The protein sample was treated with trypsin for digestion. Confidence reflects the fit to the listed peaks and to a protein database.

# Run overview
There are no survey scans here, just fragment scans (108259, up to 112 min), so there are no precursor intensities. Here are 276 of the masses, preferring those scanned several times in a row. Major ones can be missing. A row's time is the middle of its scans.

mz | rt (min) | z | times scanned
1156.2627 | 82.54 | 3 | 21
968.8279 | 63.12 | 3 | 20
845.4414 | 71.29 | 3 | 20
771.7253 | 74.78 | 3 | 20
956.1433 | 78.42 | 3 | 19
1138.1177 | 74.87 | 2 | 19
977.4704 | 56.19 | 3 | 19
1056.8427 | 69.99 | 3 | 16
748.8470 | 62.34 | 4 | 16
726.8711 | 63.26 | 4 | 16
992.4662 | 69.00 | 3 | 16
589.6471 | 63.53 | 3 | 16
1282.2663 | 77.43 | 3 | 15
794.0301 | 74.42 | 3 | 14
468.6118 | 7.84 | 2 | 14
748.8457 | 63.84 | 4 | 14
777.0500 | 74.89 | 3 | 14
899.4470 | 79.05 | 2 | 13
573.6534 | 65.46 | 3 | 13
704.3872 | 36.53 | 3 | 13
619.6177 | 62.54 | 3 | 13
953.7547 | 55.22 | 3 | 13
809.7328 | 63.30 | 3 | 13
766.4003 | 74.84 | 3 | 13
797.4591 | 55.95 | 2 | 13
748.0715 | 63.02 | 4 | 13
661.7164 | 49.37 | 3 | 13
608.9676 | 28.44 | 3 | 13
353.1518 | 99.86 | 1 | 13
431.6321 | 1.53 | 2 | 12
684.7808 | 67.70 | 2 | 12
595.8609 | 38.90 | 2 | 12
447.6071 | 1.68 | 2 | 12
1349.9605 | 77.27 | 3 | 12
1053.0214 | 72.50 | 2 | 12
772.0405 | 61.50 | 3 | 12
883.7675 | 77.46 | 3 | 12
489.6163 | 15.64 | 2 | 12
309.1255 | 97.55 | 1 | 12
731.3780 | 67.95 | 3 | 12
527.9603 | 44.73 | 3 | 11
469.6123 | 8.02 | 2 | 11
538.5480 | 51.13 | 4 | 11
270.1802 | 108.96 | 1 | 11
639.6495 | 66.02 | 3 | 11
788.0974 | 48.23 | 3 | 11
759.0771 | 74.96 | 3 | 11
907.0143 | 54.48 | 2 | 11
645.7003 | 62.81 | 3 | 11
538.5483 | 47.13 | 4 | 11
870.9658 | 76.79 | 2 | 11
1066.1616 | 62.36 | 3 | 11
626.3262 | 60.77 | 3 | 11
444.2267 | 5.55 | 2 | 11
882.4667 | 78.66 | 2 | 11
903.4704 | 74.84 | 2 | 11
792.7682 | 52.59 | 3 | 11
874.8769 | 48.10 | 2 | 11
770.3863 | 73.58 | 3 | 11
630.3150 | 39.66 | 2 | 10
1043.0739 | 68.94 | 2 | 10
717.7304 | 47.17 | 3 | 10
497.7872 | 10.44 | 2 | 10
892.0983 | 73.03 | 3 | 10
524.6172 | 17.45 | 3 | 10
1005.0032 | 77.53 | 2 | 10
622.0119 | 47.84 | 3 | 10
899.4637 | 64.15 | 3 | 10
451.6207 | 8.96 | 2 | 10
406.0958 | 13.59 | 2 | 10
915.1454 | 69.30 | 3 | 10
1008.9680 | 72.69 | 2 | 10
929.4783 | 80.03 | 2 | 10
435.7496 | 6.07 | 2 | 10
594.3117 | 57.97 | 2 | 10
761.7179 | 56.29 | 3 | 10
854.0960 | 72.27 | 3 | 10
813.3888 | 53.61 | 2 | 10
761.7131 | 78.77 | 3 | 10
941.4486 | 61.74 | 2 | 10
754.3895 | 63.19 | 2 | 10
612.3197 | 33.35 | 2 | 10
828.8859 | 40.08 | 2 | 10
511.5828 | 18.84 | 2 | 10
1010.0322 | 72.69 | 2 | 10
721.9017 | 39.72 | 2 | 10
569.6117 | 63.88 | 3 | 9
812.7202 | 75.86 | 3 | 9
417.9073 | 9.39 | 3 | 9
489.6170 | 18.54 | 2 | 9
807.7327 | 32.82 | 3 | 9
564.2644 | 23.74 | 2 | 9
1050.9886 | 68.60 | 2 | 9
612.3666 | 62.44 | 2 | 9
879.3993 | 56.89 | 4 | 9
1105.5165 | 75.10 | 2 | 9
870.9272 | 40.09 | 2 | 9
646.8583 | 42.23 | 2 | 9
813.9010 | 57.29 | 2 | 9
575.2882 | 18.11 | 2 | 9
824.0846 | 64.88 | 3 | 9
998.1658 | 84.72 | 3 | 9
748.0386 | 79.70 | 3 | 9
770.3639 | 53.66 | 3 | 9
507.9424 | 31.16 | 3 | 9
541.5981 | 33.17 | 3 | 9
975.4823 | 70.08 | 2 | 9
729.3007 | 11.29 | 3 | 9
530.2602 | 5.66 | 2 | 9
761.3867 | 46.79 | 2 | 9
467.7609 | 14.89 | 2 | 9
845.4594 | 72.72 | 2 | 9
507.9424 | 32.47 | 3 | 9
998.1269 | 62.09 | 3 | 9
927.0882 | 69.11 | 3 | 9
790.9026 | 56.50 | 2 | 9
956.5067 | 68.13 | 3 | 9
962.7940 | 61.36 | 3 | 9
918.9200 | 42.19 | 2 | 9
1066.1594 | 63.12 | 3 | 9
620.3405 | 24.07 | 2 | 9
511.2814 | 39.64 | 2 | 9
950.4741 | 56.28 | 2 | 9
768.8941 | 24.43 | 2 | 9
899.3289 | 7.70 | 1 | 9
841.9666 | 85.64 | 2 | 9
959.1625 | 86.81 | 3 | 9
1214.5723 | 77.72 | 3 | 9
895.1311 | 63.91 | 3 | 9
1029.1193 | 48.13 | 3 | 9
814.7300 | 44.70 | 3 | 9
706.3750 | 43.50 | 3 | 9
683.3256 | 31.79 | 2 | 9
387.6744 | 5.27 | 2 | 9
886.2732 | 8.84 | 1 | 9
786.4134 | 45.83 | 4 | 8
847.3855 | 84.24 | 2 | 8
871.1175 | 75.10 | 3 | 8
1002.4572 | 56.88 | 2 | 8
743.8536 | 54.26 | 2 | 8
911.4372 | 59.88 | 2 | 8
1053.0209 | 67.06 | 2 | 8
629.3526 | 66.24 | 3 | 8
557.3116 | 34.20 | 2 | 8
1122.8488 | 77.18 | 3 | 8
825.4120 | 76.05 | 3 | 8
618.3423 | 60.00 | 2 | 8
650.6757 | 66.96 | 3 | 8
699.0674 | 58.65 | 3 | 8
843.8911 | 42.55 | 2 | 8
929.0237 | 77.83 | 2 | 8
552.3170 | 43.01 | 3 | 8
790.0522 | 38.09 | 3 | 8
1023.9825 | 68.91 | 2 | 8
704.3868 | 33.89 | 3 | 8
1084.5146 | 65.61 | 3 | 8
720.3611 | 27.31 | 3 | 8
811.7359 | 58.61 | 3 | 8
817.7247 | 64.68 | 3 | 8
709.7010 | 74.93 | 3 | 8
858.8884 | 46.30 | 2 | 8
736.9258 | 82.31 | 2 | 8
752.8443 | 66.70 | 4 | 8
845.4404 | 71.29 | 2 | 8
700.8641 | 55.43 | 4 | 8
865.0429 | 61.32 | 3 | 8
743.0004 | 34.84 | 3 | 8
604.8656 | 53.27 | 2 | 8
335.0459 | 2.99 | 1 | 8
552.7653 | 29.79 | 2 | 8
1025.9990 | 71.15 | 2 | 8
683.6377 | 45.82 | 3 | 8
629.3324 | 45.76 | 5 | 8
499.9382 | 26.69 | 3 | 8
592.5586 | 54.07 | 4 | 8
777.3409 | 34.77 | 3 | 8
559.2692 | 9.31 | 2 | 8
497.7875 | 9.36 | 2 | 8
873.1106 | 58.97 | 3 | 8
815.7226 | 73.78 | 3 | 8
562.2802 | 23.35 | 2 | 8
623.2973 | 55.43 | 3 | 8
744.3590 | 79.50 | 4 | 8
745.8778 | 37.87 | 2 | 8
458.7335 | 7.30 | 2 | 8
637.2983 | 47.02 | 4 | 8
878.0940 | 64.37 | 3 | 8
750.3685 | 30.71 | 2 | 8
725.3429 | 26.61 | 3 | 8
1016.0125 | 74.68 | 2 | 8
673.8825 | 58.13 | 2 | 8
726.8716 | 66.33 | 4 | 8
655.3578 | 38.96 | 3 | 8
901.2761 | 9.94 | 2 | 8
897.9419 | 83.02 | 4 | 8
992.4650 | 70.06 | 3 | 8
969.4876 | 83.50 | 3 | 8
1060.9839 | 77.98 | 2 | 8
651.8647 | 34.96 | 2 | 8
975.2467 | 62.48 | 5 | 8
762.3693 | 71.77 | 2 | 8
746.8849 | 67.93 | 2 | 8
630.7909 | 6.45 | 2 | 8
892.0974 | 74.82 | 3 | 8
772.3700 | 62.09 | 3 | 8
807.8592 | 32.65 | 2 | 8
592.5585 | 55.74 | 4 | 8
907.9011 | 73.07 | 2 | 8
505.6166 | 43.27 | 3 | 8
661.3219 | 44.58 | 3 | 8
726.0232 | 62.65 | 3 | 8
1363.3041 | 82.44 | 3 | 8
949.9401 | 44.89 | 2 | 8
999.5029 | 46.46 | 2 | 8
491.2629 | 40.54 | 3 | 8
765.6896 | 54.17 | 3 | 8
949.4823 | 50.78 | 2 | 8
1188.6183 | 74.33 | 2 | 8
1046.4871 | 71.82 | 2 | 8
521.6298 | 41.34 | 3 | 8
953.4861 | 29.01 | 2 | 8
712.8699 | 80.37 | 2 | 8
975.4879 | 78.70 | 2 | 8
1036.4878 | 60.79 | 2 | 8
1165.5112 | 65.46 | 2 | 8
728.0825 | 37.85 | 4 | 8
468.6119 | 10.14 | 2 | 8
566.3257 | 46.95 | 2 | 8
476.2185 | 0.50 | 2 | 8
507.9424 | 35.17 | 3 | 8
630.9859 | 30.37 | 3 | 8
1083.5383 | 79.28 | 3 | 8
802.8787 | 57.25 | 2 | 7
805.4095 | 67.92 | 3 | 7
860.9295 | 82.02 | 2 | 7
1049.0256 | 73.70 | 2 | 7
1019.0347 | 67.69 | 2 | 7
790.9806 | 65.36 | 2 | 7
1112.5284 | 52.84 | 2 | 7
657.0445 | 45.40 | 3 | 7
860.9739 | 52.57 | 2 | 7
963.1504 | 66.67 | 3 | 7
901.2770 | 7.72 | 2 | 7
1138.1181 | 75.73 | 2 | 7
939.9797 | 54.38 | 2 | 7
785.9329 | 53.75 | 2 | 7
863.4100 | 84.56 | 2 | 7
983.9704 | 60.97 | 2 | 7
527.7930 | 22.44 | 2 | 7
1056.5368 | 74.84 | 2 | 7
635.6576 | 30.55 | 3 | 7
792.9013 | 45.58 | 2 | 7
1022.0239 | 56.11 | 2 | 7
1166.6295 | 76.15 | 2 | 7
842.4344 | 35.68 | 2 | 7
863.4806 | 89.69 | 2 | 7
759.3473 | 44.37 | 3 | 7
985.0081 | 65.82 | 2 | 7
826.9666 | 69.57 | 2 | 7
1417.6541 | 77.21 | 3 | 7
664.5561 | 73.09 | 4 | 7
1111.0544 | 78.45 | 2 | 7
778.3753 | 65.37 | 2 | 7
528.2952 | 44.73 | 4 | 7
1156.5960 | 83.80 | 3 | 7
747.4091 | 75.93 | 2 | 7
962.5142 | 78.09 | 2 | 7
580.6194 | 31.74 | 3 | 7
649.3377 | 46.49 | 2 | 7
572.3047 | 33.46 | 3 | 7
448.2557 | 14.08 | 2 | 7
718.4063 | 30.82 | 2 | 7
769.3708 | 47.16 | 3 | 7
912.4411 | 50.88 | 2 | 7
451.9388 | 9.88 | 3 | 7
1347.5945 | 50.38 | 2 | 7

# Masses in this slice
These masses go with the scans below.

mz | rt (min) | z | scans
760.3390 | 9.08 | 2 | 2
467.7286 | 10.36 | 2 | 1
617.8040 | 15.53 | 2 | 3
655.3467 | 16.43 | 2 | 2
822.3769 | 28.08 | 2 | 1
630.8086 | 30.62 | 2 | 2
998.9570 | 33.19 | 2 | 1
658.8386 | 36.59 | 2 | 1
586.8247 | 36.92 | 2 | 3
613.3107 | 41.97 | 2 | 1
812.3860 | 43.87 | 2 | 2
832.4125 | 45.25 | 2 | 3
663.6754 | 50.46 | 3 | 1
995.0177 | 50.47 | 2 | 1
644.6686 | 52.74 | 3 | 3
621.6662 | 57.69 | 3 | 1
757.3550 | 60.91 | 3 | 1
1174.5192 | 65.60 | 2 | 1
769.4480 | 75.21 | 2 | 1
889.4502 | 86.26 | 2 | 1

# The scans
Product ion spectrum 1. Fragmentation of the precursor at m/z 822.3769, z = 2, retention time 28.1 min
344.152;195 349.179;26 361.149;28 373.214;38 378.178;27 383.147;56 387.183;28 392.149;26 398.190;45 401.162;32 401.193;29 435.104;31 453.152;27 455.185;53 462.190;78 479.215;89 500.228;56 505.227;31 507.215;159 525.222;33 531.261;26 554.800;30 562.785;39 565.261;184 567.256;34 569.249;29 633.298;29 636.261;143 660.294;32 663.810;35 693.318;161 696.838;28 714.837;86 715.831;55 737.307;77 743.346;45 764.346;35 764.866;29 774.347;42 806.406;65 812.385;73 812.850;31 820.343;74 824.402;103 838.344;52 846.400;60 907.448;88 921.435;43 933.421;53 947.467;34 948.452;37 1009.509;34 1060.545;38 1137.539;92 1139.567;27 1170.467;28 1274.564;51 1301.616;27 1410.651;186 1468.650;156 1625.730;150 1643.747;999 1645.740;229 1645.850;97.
Top candidate: ASGQYETTLQSEMAK (99%)
Peaks accounted for: precursor at 1643.747, b4 at 344.152, y12-18 at 1410.651, y5 at 565.261, y6 at 693.318, b5 at 507.215, y13-17 at 1468.650, b6 at 636.261, y10 at 1137.539, y8 at 907.448, y12^2+ at 714.837, b7 at 737.307, b8-18 at 820.343, y7 at 806.406, b9-18 at 933.421, b8 at 838.344, y13^2+ at 743.346

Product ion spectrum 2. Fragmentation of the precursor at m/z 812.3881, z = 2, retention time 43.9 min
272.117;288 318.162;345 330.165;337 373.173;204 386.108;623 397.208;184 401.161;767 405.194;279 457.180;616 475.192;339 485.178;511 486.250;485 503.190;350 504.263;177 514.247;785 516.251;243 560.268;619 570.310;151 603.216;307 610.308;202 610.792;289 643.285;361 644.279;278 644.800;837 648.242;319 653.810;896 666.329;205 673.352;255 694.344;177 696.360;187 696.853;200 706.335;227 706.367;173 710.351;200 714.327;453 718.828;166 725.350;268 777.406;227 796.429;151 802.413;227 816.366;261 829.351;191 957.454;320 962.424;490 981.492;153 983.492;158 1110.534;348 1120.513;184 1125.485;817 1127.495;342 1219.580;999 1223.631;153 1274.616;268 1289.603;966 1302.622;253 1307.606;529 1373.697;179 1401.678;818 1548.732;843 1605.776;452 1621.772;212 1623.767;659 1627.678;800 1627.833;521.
Top candidate: AAEEIEADKYVSIEG (99%)
Peaks accounted for: b11 at 1219.580, b12-17 at 1289.603, b12^2+ at 653.810, b14 at 1548.732, b12-18^2+ at 644.800, b13-18 at 1401.678, b5 at 514.247, b4 at 401.161, precursor at 1623.767, y5-18 at 486.250, b7 at 714.327, b6 at 643.285, y10 at 1110.534, y3 at 318.162, int(SIE) at 330.165, b9 at 957.454, y4 at 405.194, y7-18 at 777.406, a4 at 373.173, b11^2+ at 610.308, b13^2+ at 710.351, b8 at 829.351, b10 at 1120.513, y5 at 504.263, y9 at 981.492, y11 at 1223.631

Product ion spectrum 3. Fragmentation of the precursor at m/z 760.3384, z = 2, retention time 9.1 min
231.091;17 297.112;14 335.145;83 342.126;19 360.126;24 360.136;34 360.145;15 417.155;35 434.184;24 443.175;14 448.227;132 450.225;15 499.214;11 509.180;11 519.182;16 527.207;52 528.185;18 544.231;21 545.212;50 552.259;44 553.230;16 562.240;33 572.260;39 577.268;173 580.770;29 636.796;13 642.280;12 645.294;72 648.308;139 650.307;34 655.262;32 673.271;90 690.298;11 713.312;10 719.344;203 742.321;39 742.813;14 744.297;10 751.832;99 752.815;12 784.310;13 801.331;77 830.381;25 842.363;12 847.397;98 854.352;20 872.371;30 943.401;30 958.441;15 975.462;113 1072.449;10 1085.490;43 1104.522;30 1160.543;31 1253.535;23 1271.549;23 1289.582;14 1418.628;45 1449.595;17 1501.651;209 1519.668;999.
Top candidate: TEEGQQQAAEIC[Carbamidomethyl]R (99%)
Peaks accounted for: precursor at 1519.668, y6 at 719.344, y4 at 577.268, y5 at 648.308, y3 at 448.227, y8 at 975.462, precursor-17^2+ at 751.832, y7 at 847.397, b6 at 673.271, y2 at 335.145, b7 at 801.331, y11^2+ at 645.294, b5-18 at 527.207, b5 at 545.212, y12 at 1418.628, y9^2+ at 552.259, y9-18 at 1085.490, y10-17^2+ at 572.260, b4 at 417.155, b3 at 360.136, b6-18 at 655.262, y10 at 1160.543, b9 at 943.401, b8 at 872.371, y10^2+ at 580.770, y7-17 at 830.381, y11-18 at 1271.549, b8-18 at 854.352, b3-18 at 342.126, b5-17 at 528.185, b2 at 231.091, y8-17 at 958.441, y11 at 1289.582, b7-17 at 784.310, b10 at 1072.449

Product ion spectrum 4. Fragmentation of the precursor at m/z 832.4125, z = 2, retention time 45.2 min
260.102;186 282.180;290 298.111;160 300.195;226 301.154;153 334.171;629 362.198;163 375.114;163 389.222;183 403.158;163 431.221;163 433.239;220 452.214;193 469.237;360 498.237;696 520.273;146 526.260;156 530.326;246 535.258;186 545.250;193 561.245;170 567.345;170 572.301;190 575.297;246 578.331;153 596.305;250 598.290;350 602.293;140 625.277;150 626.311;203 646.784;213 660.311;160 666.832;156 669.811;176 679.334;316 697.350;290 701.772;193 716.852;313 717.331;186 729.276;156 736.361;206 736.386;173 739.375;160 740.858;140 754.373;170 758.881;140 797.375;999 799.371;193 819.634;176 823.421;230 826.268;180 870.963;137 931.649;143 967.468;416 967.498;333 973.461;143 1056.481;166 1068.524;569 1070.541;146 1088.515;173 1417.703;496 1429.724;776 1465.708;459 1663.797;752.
Top candidate: AYVYVTGIGNYAGSTK (90%)
Peaks accounted for: y8 at 797.375, y14 at 1429.724, b3 at 334.171, y11 at 1068.524, y10 at 967.468, b6-18 at 679.334, b6 at 697.350, b5 at 596.305, y12-18^2+ at 575.297, b7-18 at 736.361, y6 at 626.311, b7 at 754.373

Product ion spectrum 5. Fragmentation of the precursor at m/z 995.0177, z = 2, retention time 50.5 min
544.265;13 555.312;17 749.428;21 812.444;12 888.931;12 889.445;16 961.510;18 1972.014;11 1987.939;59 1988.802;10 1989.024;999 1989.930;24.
Top candidate: [Carbamidomethyl]-VIGLDKESEPDIYNAIR (15%) / VIGLD[Carbamidomethyl]KESEPDIYNAIR (10%)
Peaks accounted for, taking the likeliest candidate: precursor at 1989.024, y6 at 749.428, y8 at 961.510, b5 at 555.312, b7 at 812.444

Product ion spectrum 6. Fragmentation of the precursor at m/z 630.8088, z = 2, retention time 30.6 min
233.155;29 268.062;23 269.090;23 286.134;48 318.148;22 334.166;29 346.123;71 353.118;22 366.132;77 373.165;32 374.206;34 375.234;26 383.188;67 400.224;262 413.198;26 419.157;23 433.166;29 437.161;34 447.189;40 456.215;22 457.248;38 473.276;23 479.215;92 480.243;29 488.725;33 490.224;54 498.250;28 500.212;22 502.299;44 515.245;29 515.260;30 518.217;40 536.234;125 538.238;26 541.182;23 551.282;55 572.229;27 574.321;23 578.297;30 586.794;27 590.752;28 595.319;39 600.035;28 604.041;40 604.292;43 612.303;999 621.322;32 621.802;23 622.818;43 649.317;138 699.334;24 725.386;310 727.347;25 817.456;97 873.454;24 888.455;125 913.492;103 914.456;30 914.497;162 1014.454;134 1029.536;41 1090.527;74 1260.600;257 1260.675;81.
Top candidate: AVDSYIPDPQR (99%)
Peaks accounted for: y5 at 612.303, y6 at 725.386, y3 at 400.224, b6 at 649.317, y7 at 888.455, b5 at 536.234, y9 at 1090.527, b3 at 286.134, b5-18 at 518.217, int(YIP) at 374.206, a6 at 621.322, b4 at 373.165, y4 at 515.260, y10-17^2+ at 586.794, precursor-18^2+ at 621.802

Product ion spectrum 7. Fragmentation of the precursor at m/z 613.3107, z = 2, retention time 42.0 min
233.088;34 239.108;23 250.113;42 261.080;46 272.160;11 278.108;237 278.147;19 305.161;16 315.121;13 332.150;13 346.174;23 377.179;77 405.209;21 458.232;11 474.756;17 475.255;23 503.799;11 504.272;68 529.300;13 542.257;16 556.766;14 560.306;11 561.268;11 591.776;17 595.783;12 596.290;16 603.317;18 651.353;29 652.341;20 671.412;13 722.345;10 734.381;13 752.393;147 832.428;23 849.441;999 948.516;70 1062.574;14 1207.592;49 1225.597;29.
Top candidate: YNVPTFVTER (99%)
Peaks accounted for: y7 at 849.441, b2 at 278.108, y6 at 752.393, b3 at 377.179, y8 at 948.516, y4 at 504.272, b2-17 at 261.080, a2 at 250.113, y5 at 651.353, int(PTF) at 346.174, y7-17 at 832.428, y3 at 405.209, y8^2+ at 474.756, y9 at 1062.574, y6-18 at 734.381, b6 at 722.345

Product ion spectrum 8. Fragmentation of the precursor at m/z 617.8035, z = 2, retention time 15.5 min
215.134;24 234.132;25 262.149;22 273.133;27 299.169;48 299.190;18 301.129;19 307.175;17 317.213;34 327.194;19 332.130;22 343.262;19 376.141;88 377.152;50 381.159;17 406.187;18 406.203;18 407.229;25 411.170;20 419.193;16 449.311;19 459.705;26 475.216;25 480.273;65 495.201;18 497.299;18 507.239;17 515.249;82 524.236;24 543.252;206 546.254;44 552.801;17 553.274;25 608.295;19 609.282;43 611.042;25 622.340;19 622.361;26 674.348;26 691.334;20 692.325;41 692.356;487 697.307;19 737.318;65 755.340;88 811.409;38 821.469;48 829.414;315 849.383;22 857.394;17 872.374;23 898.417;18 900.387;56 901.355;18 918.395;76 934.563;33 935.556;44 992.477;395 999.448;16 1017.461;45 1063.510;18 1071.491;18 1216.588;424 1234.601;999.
Top candidate: EIYHPDYVAK (99%)
Peaks accounted for: precursor at 1234.601, y6 at 692.356, y8 at 992.477, y7 at 829.414, b4 at 543.252, b6 at 755.340, b7 at 918.395, y4 at 480.273, b6-18 at 737.318, b7-18 at 900.387, b8 at 1017.461, int(PDYVA) at 546.254, precursor-17^2+ at 609.282, y7-18 at 811.409, y3 at 317.213, int(YH-28) at 273.133, y6-18 at 674.348, b7^2+ at 459.705, int(PDYV) at 475.216, y9^2+ at 553.274, a2 at 215.134, int(YH) at 301.129, b3 at 406.187, y7-18^2+ at 406.203, b8-18 at 999.448

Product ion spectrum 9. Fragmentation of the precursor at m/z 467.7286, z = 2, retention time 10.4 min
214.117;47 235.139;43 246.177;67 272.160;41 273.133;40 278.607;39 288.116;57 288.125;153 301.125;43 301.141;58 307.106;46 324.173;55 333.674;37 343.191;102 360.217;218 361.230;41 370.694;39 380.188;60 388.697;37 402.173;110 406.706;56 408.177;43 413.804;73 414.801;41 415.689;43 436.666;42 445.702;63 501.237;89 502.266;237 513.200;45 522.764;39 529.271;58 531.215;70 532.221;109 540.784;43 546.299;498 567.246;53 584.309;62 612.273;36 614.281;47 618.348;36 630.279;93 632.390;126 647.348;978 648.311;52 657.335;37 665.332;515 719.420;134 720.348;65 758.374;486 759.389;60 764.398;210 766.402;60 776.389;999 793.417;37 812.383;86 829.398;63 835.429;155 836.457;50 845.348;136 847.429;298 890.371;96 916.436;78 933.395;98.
Top candidate: SAETWNVK (99%)
Peaks accounted for: y6 at 776.389, y5 at 647.348, y4 at 546.299, y6-18 at 758.374, y7 at 847.429, y3 at 360.217, int(TWN) at 402.173, y3-17 at 343.191, int(TWNV) at 501.237, int(ETWN) at 531.215, y2 at 246.177, y7-18 at 829.398, y6-17^2+ at 380.188, y4-17 at 529.271, b3 at 288.116, y5^2+ at 324.173, int(NV) at 214.117, int(WN) at 301.125, int(WN-28) at 273.133, y6^2+ at 388.697

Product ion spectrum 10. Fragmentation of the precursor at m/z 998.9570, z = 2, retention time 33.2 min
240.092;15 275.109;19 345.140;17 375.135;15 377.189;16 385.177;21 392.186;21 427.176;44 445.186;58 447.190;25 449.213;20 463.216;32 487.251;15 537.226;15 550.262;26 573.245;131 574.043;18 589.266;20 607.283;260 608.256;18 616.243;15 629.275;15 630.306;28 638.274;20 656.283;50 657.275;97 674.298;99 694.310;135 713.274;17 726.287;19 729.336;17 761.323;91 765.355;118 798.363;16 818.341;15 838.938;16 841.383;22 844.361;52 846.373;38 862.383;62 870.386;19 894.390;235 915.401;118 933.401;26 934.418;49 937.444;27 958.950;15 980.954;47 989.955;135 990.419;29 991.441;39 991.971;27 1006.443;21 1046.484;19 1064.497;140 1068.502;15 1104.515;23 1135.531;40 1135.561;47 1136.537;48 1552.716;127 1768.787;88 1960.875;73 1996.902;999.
Top candidate: DLSEQISTAGTEASGTGNMK (99%)
Peaks accounted for: precursor at 1996.902, y6 at 607.283, y9 at 894.390, y7 at 694.310, precursor-18^2+ at 989.955, b5 at 573.245, y16 at 1552.716, y8 at 765.355, y18 at 1768.787, b4 at 445.186, y14^2+ at 656.283, b4-18 at 427.176, precursor-17^2+ at 990.419, y5 at 550.262, y17^2+ at 841.383, y3 at 392.186, y4 at 449.213, y6-18 at 589.266, int(SEQ) at 345.140

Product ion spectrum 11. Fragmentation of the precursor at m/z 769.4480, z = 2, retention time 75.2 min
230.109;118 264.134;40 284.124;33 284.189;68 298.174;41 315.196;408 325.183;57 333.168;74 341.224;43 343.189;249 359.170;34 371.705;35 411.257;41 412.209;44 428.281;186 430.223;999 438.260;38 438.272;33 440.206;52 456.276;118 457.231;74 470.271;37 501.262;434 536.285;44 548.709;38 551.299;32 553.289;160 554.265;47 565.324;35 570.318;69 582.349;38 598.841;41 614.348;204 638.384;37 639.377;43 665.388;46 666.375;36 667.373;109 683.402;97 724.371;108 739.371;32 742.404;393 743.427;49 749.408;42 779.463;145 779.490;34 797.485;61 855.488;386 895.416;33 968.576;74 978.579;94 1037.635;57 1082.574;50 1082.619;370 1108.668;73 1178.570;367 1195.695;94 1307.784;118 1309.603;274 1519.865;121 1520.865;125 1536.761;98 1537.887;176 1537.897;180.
Top candidate: GTAIINLLQLAPGEK (99%)
Peaks accounted for: y4 at 430.223, y5 at 501.262, y7 at 742.404, y8 at 855.488, y10 at 1082.619, b4 at 343.189, y6 at 614.348, a5 at 428.281, precursor at 1537.887, b6-17 at 553.289, b8-17 at 779.463, b5 at 456.276, b3 at 230.109, b7 at 683.402, y11 at 1195.695, y9 at 968.576, y3 at 333.168, b11 at 1108.668, b6 at 570.318, b10 at 1037.635, b4-18 at 325.183, b7-18 at 665.388, y4-18 at 412.209, b7-17 at 666.375, y7^2+ at 371.705, int(PGE) at 284.124, b5-18 at 438.272

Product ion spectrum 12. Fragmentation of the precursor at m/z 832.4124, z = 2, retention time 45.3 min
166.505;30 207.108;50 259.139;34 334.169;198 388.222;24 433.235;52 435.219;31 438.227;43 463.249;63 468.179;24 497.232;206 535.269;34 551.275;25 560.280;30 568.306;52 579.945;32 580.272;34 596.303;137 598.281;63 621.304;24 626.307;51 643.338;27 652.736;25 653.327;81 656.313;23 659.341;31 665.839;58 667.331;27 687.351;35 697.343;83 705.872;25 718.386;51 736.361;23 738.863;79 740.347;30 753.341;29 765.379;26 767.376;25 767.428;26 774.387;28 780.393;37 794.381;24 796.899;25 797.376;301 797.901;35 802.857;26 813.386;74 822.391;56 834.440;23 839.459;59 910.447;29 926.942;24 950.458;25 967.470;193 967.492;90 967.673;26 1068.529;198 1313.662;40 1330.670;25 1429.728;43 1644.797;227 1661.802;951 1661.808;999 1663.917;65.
The same precursor as scan 4 and at about the same time. Shared peaks include that scan's b5, b6, y6, y8, y11 and y14.
Top candidate: AYVYVTGIGNYAGSTK (99%)
Peaks accounted for: y8 at 797.376, b4 at 497.232, y11 at 1068.529, b5 at 596.303, y10 at 967.492, b6 at 697.343, y5 at 463.249, y13^2+ at 665.839, a5 at 568.306, y6 at 626.307, y14 at 1429.728, y13-17 at 1313.662, y7 at 740.347, y9 at 910.447, y10-17 at 950.458, y13 at 1330.670, y15^2+ at 796.899, b7-18 at 736.361

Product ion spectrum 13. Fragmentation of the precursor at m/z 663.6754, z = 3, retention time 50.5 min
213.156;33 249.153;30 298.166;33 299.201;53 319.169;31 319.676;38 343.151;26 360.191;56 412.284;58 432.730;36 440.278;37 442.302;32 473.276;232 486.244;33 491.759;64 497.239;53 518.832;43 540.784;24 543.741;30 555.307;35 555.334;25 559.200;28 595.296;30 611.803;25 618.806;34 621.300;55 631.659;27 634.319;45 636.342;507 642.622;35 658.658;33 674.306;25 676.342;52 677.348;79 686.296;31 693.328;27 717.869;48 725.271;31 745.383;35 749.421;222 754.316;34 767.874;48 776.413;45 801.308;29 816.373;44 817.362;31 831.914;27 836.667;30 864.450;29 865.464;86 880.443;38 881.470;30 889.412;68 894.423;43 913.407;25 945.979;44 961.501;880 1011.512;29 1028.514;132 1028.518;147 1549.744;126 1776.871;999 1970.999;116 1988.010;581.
Top candidate: unknown

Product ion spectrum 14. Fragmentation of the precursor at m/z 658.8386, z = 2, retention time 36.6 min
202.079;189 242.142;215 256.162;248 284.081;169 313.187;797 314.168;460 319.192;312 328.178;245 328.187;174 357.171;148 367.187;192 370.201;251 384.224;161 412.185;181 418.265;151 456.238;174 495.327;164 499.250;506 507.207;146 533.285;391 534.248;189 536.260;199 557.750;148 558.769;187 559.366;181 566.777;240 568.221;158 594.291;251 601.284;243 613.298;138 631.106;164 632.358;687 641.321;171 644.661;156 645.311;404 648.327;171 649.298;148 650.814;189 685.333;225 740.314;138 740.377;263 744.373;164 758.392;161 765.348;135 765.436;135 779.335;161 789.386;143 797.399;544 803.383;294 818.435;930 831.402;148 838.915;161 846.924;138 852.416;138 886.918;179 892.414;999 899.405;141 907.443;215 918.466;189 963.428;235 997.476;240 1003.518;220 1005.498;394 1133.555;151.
Top candidate: IAEGQWVDVTAK (99%)
Peaks accounted for: y7 at 818.435, y6 at 632.358, b5 at 499.250, b3 at 314.168, y5 at 533.285, y3 at 319.192, y10^2+ at 566.777, b6 at 685.333, y9 at 1003.518, y4 at 418.265, b8 at 899.405

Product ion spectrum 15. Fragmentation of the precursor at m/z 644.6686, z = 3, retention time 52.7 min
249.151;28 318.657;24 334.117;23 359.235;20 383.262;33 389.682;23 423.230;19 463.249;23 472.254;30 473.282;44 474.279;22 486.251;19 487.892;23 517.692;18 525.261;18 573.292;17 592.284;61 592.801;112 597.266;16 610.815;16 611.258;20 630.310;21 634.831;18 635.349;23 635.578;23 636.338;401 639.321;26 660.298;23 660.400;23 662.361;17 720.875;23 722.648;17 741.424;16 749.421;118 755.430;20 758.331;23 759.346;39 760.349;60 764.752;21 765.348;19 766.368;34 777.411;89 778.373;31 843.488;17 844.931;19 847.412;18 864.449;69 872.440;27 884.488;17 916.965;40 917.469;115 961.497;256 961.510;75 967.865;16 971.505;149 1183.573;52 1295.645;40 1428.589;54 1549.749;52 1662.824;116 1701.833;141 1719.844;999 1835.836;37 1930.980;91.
Top candidate: VIGLDKESEPDIYNAIR (99%)
Peaks accounted for: y15 at 1719.844, y5 at 636.338, b9 at 971.505, y15-18 at 1701.833, y6 at 749.421, y14 at 1662.824, y8 at 961.510, y7 at 864.449, b11^2+ at 592.284, b11 at 1183.573, y13 at 1549.749, y4 at 473.282, y16^2+ at 916.965, y13-18^2+ at 766.368, b4 at 383.262, b14-18^2+ at 778.373, y8-18^2+ at 472.254, b7 at 755.430, y3 at 359.235, b9^2+ at 486.251, y7-17 at 847.412

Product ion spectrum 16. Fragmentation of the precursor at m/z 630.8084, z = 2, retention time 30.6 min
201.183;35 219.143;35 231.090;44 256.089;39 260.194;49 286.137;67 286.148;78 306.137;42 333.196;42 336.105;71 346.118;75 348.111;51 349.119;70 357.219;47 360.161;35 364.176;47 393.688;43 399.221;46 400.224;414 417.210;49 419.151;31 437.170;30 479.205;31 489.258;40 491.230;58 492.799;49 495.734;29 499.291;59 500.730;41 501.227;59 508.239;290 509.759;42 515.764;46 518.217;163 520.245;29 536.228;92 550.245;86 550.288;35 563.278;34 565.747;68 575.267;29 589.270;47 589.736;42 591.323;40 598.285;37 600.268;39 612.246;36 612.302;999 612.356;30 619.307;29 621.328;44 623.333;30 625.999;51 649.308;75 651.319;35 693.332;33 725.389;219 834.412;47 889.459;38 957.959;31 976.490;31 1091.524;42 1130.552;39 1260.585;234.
Same precursor as scan 6 and at about the same time. Shared peaks include that scan's b3, b5, b6, y3, y5 and y6.
Top candidate: AVDSYIPDPQR (60%)
Peaks accounted for: y5 at 612.302, y3 at 400.224, y6 at 725.389, b5-18 at 518.217, b5 at 536.228, y2-17 at 286.148, b6 at 649.308, b3 at 286.137, int(DSYI) at 479.205

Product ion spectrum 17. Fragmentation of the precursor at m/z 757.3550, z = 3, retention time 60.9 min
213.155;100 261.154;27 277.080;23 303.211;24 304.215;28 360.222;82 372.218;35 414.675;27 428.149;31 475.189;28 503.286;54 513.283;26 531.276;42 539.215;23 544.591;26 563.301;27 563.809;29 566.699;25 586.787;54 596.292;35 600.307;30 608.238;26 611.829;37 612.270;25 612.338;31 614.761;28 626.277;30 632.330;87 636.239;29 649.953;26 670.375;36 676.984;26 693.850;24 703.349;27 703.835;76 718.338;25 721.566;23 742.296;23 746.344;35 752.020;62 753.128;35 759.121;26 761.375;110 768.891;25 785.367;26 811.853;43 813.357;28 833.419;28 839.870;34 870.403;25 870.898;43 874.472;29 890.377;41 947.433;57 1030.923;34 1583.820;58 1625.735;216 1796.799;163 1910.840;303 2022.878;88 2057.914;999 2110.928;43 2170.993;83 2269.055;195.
Top candidate: VIFNGNGYTDEWIEEAEKR (99%)
Peaks accounted for: y17 at 2057.914, y16 at 1910.840, y13 at 1625.735, y15 at 1796.799, y6 at 761.375, b2 at 213.155, y5 at 632.330, y18 at 2170.993, b3 at 360.222, y4 at 503.286, y9-17^2+ at 586.787, y14^2+ M+1 at 870.898, y15-17^2+ at 890.377, y7 at 874.472, y13^2+ at 813.357, b5-18 at 513.283, y14^2+ at 870.403, y2 at 303.211

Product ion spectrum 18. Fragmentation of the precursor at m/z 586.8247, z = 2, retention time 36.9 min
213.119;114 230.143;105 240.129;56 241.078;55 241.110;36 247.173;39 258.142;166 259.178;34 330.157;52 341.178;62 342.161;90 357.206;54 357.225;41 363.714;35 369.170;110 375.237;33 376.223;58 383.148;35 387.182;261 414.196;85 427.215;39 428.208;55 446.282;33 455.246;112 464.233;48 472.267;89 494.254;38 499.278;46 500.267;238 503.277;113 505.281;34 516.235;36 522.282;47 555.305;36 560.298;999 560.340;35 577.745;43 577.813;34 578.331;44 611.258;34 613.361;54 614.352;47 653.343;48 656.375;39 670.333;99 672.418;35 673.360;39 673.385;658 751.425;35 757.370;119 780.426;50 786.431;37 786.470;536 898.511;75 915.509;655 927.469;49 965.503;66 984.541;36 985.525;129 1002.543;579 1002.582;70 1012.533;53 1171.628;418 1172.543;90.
Top candidate: [Carbamidomethyl]-LSELLGQEVK (80%)
Peaks accounted for: y5 at 560.298, y6 at 673.385, y8 at 915.509, y9 at 1002.543, y7 at 786.470, b3 at 387.182, b4 at 500.267, b2 at 258.142, y9-17 at 985.525, y4 at 503.277, b3-18 at 369.170, int(GQEV) at 414.196, b2-18 at 240.129, int(LGQE) at 428.208, y3-18 at 357.206, b5 at 613.361, b7-18 at 780.426, b8 at 927.469, y9-18 at 984.541, precursor-18^2+ at 577.813

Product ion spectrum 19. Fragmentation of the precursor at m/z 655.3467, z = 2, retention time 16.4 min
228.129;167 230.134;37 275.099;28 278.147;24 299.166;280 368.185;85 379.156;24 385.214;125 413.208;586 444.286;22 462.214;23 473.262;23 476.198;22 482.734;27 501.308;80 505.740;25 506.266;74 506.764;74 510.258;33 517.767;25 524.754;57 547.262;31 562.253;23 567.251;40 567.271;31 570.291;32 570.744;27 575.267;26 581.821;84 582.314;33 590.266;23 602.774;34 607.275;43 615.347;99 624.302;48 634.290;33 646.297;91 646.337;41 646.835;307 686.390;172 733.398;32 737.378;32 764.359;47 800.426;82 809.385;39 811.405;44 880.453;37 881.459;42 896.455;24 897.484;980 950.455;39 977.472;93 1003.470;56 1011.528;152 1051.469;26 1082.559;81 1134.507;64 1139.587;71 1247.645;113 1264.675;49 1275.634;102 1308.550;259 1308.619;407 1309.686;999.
Top candidate: [Carbamidomethyl]-IGANPNANGGVIR (90%)
Peaks accounted for: precursor at 1309.686, y9 at 897.484, b4 at 413.208, precursor-17^2+ at 646.835, b3 at 299.166, y7 at 686.390, b2 at 228.129, y10 at 1011.528, a4 at 385.214, y6 at 615.347, y8 at 800.426, y11 at 1082.559, y5 at 501.308, y10^2+ M+1 at 506.764, y10^2+ at 506.266, y12 at 1139.587, b6 at 624.302, b6-17 at 607.275, precursor-18^2+ at 646.337, b8 at 809.385, y9-17 at 880.453, b5 at 510.258, y12^2+ at 570.291, y4 at 444.286

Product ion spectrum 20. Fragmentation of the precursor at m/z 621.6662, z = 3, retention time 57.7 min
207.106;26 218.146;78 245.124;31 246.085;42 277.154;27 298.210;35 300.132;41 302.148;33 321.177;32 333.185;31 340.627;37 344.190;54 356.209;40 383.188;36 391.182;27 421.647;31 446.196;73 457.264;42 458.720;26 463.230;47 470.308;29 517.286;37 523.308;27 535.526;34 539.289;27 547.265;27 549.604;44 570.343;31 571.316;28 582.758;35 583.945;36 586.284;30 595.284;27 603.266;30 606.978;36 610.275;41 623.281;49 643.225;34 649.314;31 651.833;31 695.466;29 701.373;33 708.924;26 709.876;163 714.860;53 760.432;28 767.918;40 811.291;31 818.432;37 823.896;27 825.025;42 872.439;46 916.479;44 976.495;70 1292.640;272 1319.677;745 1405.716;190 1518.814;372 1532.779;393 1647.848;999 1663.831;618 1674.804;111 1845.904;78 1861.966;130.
Top candidate: TIEILPTIRDYGVDEK via the M+1 peak (40%)
Peaks accounted for: y14 at 1647.848, y13 at 1518.814, y11 at 1292.640, y12 at 1405.716, b4 at 457.264, b5 at 570.343, y3 at 391.182, y5 at 547.265

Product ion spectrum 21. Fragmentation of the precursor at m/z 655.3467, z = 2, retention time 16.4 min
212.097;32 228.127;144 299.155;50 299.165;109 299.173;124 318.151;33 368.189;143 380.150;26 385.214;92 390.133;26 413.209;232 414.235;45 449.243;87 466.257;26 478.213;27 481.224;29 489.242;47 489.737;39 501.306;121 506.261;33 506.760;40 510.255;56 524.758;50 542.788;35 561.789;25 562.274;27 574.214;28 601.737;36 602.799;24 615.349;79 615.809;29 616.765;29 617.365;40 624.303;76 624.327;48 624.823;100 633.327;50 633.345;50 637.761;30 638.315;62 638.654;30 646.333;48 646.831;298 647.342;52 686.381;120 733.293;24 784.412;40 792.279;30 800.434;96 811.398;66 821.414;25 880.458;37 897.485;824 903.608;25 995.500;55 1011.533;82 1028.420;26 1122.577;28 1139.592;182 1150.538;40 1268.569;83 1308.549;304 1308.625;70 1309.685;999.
Same precursor as scan 19 and at about the same time. Recurring here: scan 19's y5, y6, y7, y8, y9, y10, y10^2+ and y12.
Top candidate: [Carbamidomethyl]-IGANPNANGGVIR (75%)
Peaks accounted for: precursor at 1309.685, y9 at 897.485, precursor-17^2+ at 646.831, b4 at 413.209, y12 at 1139.592, b3 at 299.173, y5 at 501.306, y7 at 686.381, y8 at 800.434, a4 at 385.214, y9^2+ at 449.243, y10 at 1011.533, y6 at 615.349, b6 at 624.303, b5 at 510.255, precursor-18^2+ at 646.333, y10^2+ M+1 at 506.760, y9-17 at 880.458, y10^2+ at 506.261, y12-17 at 1122.577, y12-17^2+ at 561.789

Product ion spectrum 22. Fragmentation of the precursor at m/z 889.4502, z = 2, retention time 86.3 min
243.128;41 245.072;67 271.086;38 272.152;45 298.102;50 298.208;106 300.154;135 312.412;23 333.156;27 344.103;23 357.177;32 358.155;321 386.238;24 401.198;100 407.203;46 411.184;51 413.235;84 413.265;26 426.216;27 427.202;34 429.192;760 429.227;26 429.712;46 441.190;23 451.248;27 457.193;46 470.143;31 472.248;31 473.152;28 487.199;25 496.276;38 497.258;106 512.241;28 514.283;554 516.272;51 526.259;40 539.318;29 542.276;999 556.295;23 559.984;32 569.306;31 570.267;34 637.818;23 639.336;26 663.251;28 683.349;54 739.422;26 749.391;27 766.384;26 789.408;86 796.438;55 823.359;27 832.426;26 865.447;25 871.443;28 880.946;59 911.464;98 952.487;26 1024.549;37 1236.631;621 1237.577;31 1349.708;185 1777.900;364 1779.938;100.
Top candidate: LEDALPDLDILYMTR (99%)
Peaks accounted for: b5 at 542.276, b4 at 429.192, y10 at 1236.631, a5 at 514.283, precursor at 1777.900, b3 at 358.155, y11 at 1349.708, int(DAL) at 300.154, a4 at 401.198, y7 at 911.464, precursor-17^2+ at 880.946, y6 at 796.438, y5 at 683.349, b4-18 at 411.184, y3 at 407.203, y8 at 1024.549, y4 at 570.267, b6 at 639.336

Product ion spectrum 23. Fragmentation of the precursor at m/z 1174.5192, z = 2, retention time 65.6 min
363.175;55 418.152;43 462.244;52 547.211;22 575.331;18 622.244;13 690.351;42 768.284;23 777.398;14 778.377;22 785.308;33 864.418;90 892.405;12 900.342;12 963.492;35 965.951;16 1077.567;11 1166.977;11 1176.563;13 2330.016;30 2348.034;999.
Top candidate: SNESFGYNEDEIVSSDIVGMR (99%)
Peaks accounted for: precursor at 2348.034, y8 at 864.418, y3 at 363.175, y4 at 462.244, b4 at 418.152, y6 at 690.351, y9 at 963.492, b7 at 785.308, b7-17 at 768.284, b5-18 at 547.211, y5 at 575.331, y17^2+ at 965.951, y7 at 777.398, b6 at 622.244, y16^2+ at 892.405

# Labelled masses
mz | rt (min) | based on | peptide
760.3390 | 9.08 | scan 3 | TEEGQQQAAEIC[Carbamidomethyl]R
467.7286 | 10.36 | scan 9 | SAETWNVK
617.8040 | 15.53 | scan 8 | EIYHPDYVAK
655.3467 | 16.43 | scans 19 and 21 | [Carbamidomethyl]-IGANPNANGGVIR
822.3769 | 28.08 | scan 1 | ASGQYETTLQSEMAK
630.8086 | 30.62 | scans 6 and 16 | AVDSYIPDPQR
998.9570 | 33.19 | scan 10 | DLSEQISTAGTEASGTGNMK
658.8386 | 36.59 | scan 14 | IAEGQWVDVTAK
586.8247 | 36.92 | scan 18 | [Carbamidomethyl]-LSELLGQEVK (uncertain)
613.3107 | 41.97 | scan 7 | YNVPTFVTER
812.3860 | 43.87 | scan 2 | AAEEIEADKYVSIEG
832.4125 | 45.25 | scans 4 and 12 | AYVYVTGIGNYAGSTK
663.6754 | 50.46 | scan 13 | no label
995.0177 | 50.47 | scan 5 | [Carbamidomethyl]-VIGLDKESEPDIYNAIR (only a guess)
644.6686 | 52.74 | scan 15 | VIGLDKESEPDIYNAIR
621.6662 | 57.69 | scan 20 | TIEILPTIRDYGVDEK via the M+1 peak (only a guess)
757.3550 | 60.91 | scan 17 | VIFNGNGYTDEWIEEAEKR
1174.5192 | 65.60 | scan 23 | SNESFGYNEDEIVSSDIVGMR
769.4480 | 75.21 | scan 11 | GTAIINLLQLAPGEK
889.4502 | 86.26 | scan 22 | LEDALPDLDILYMTR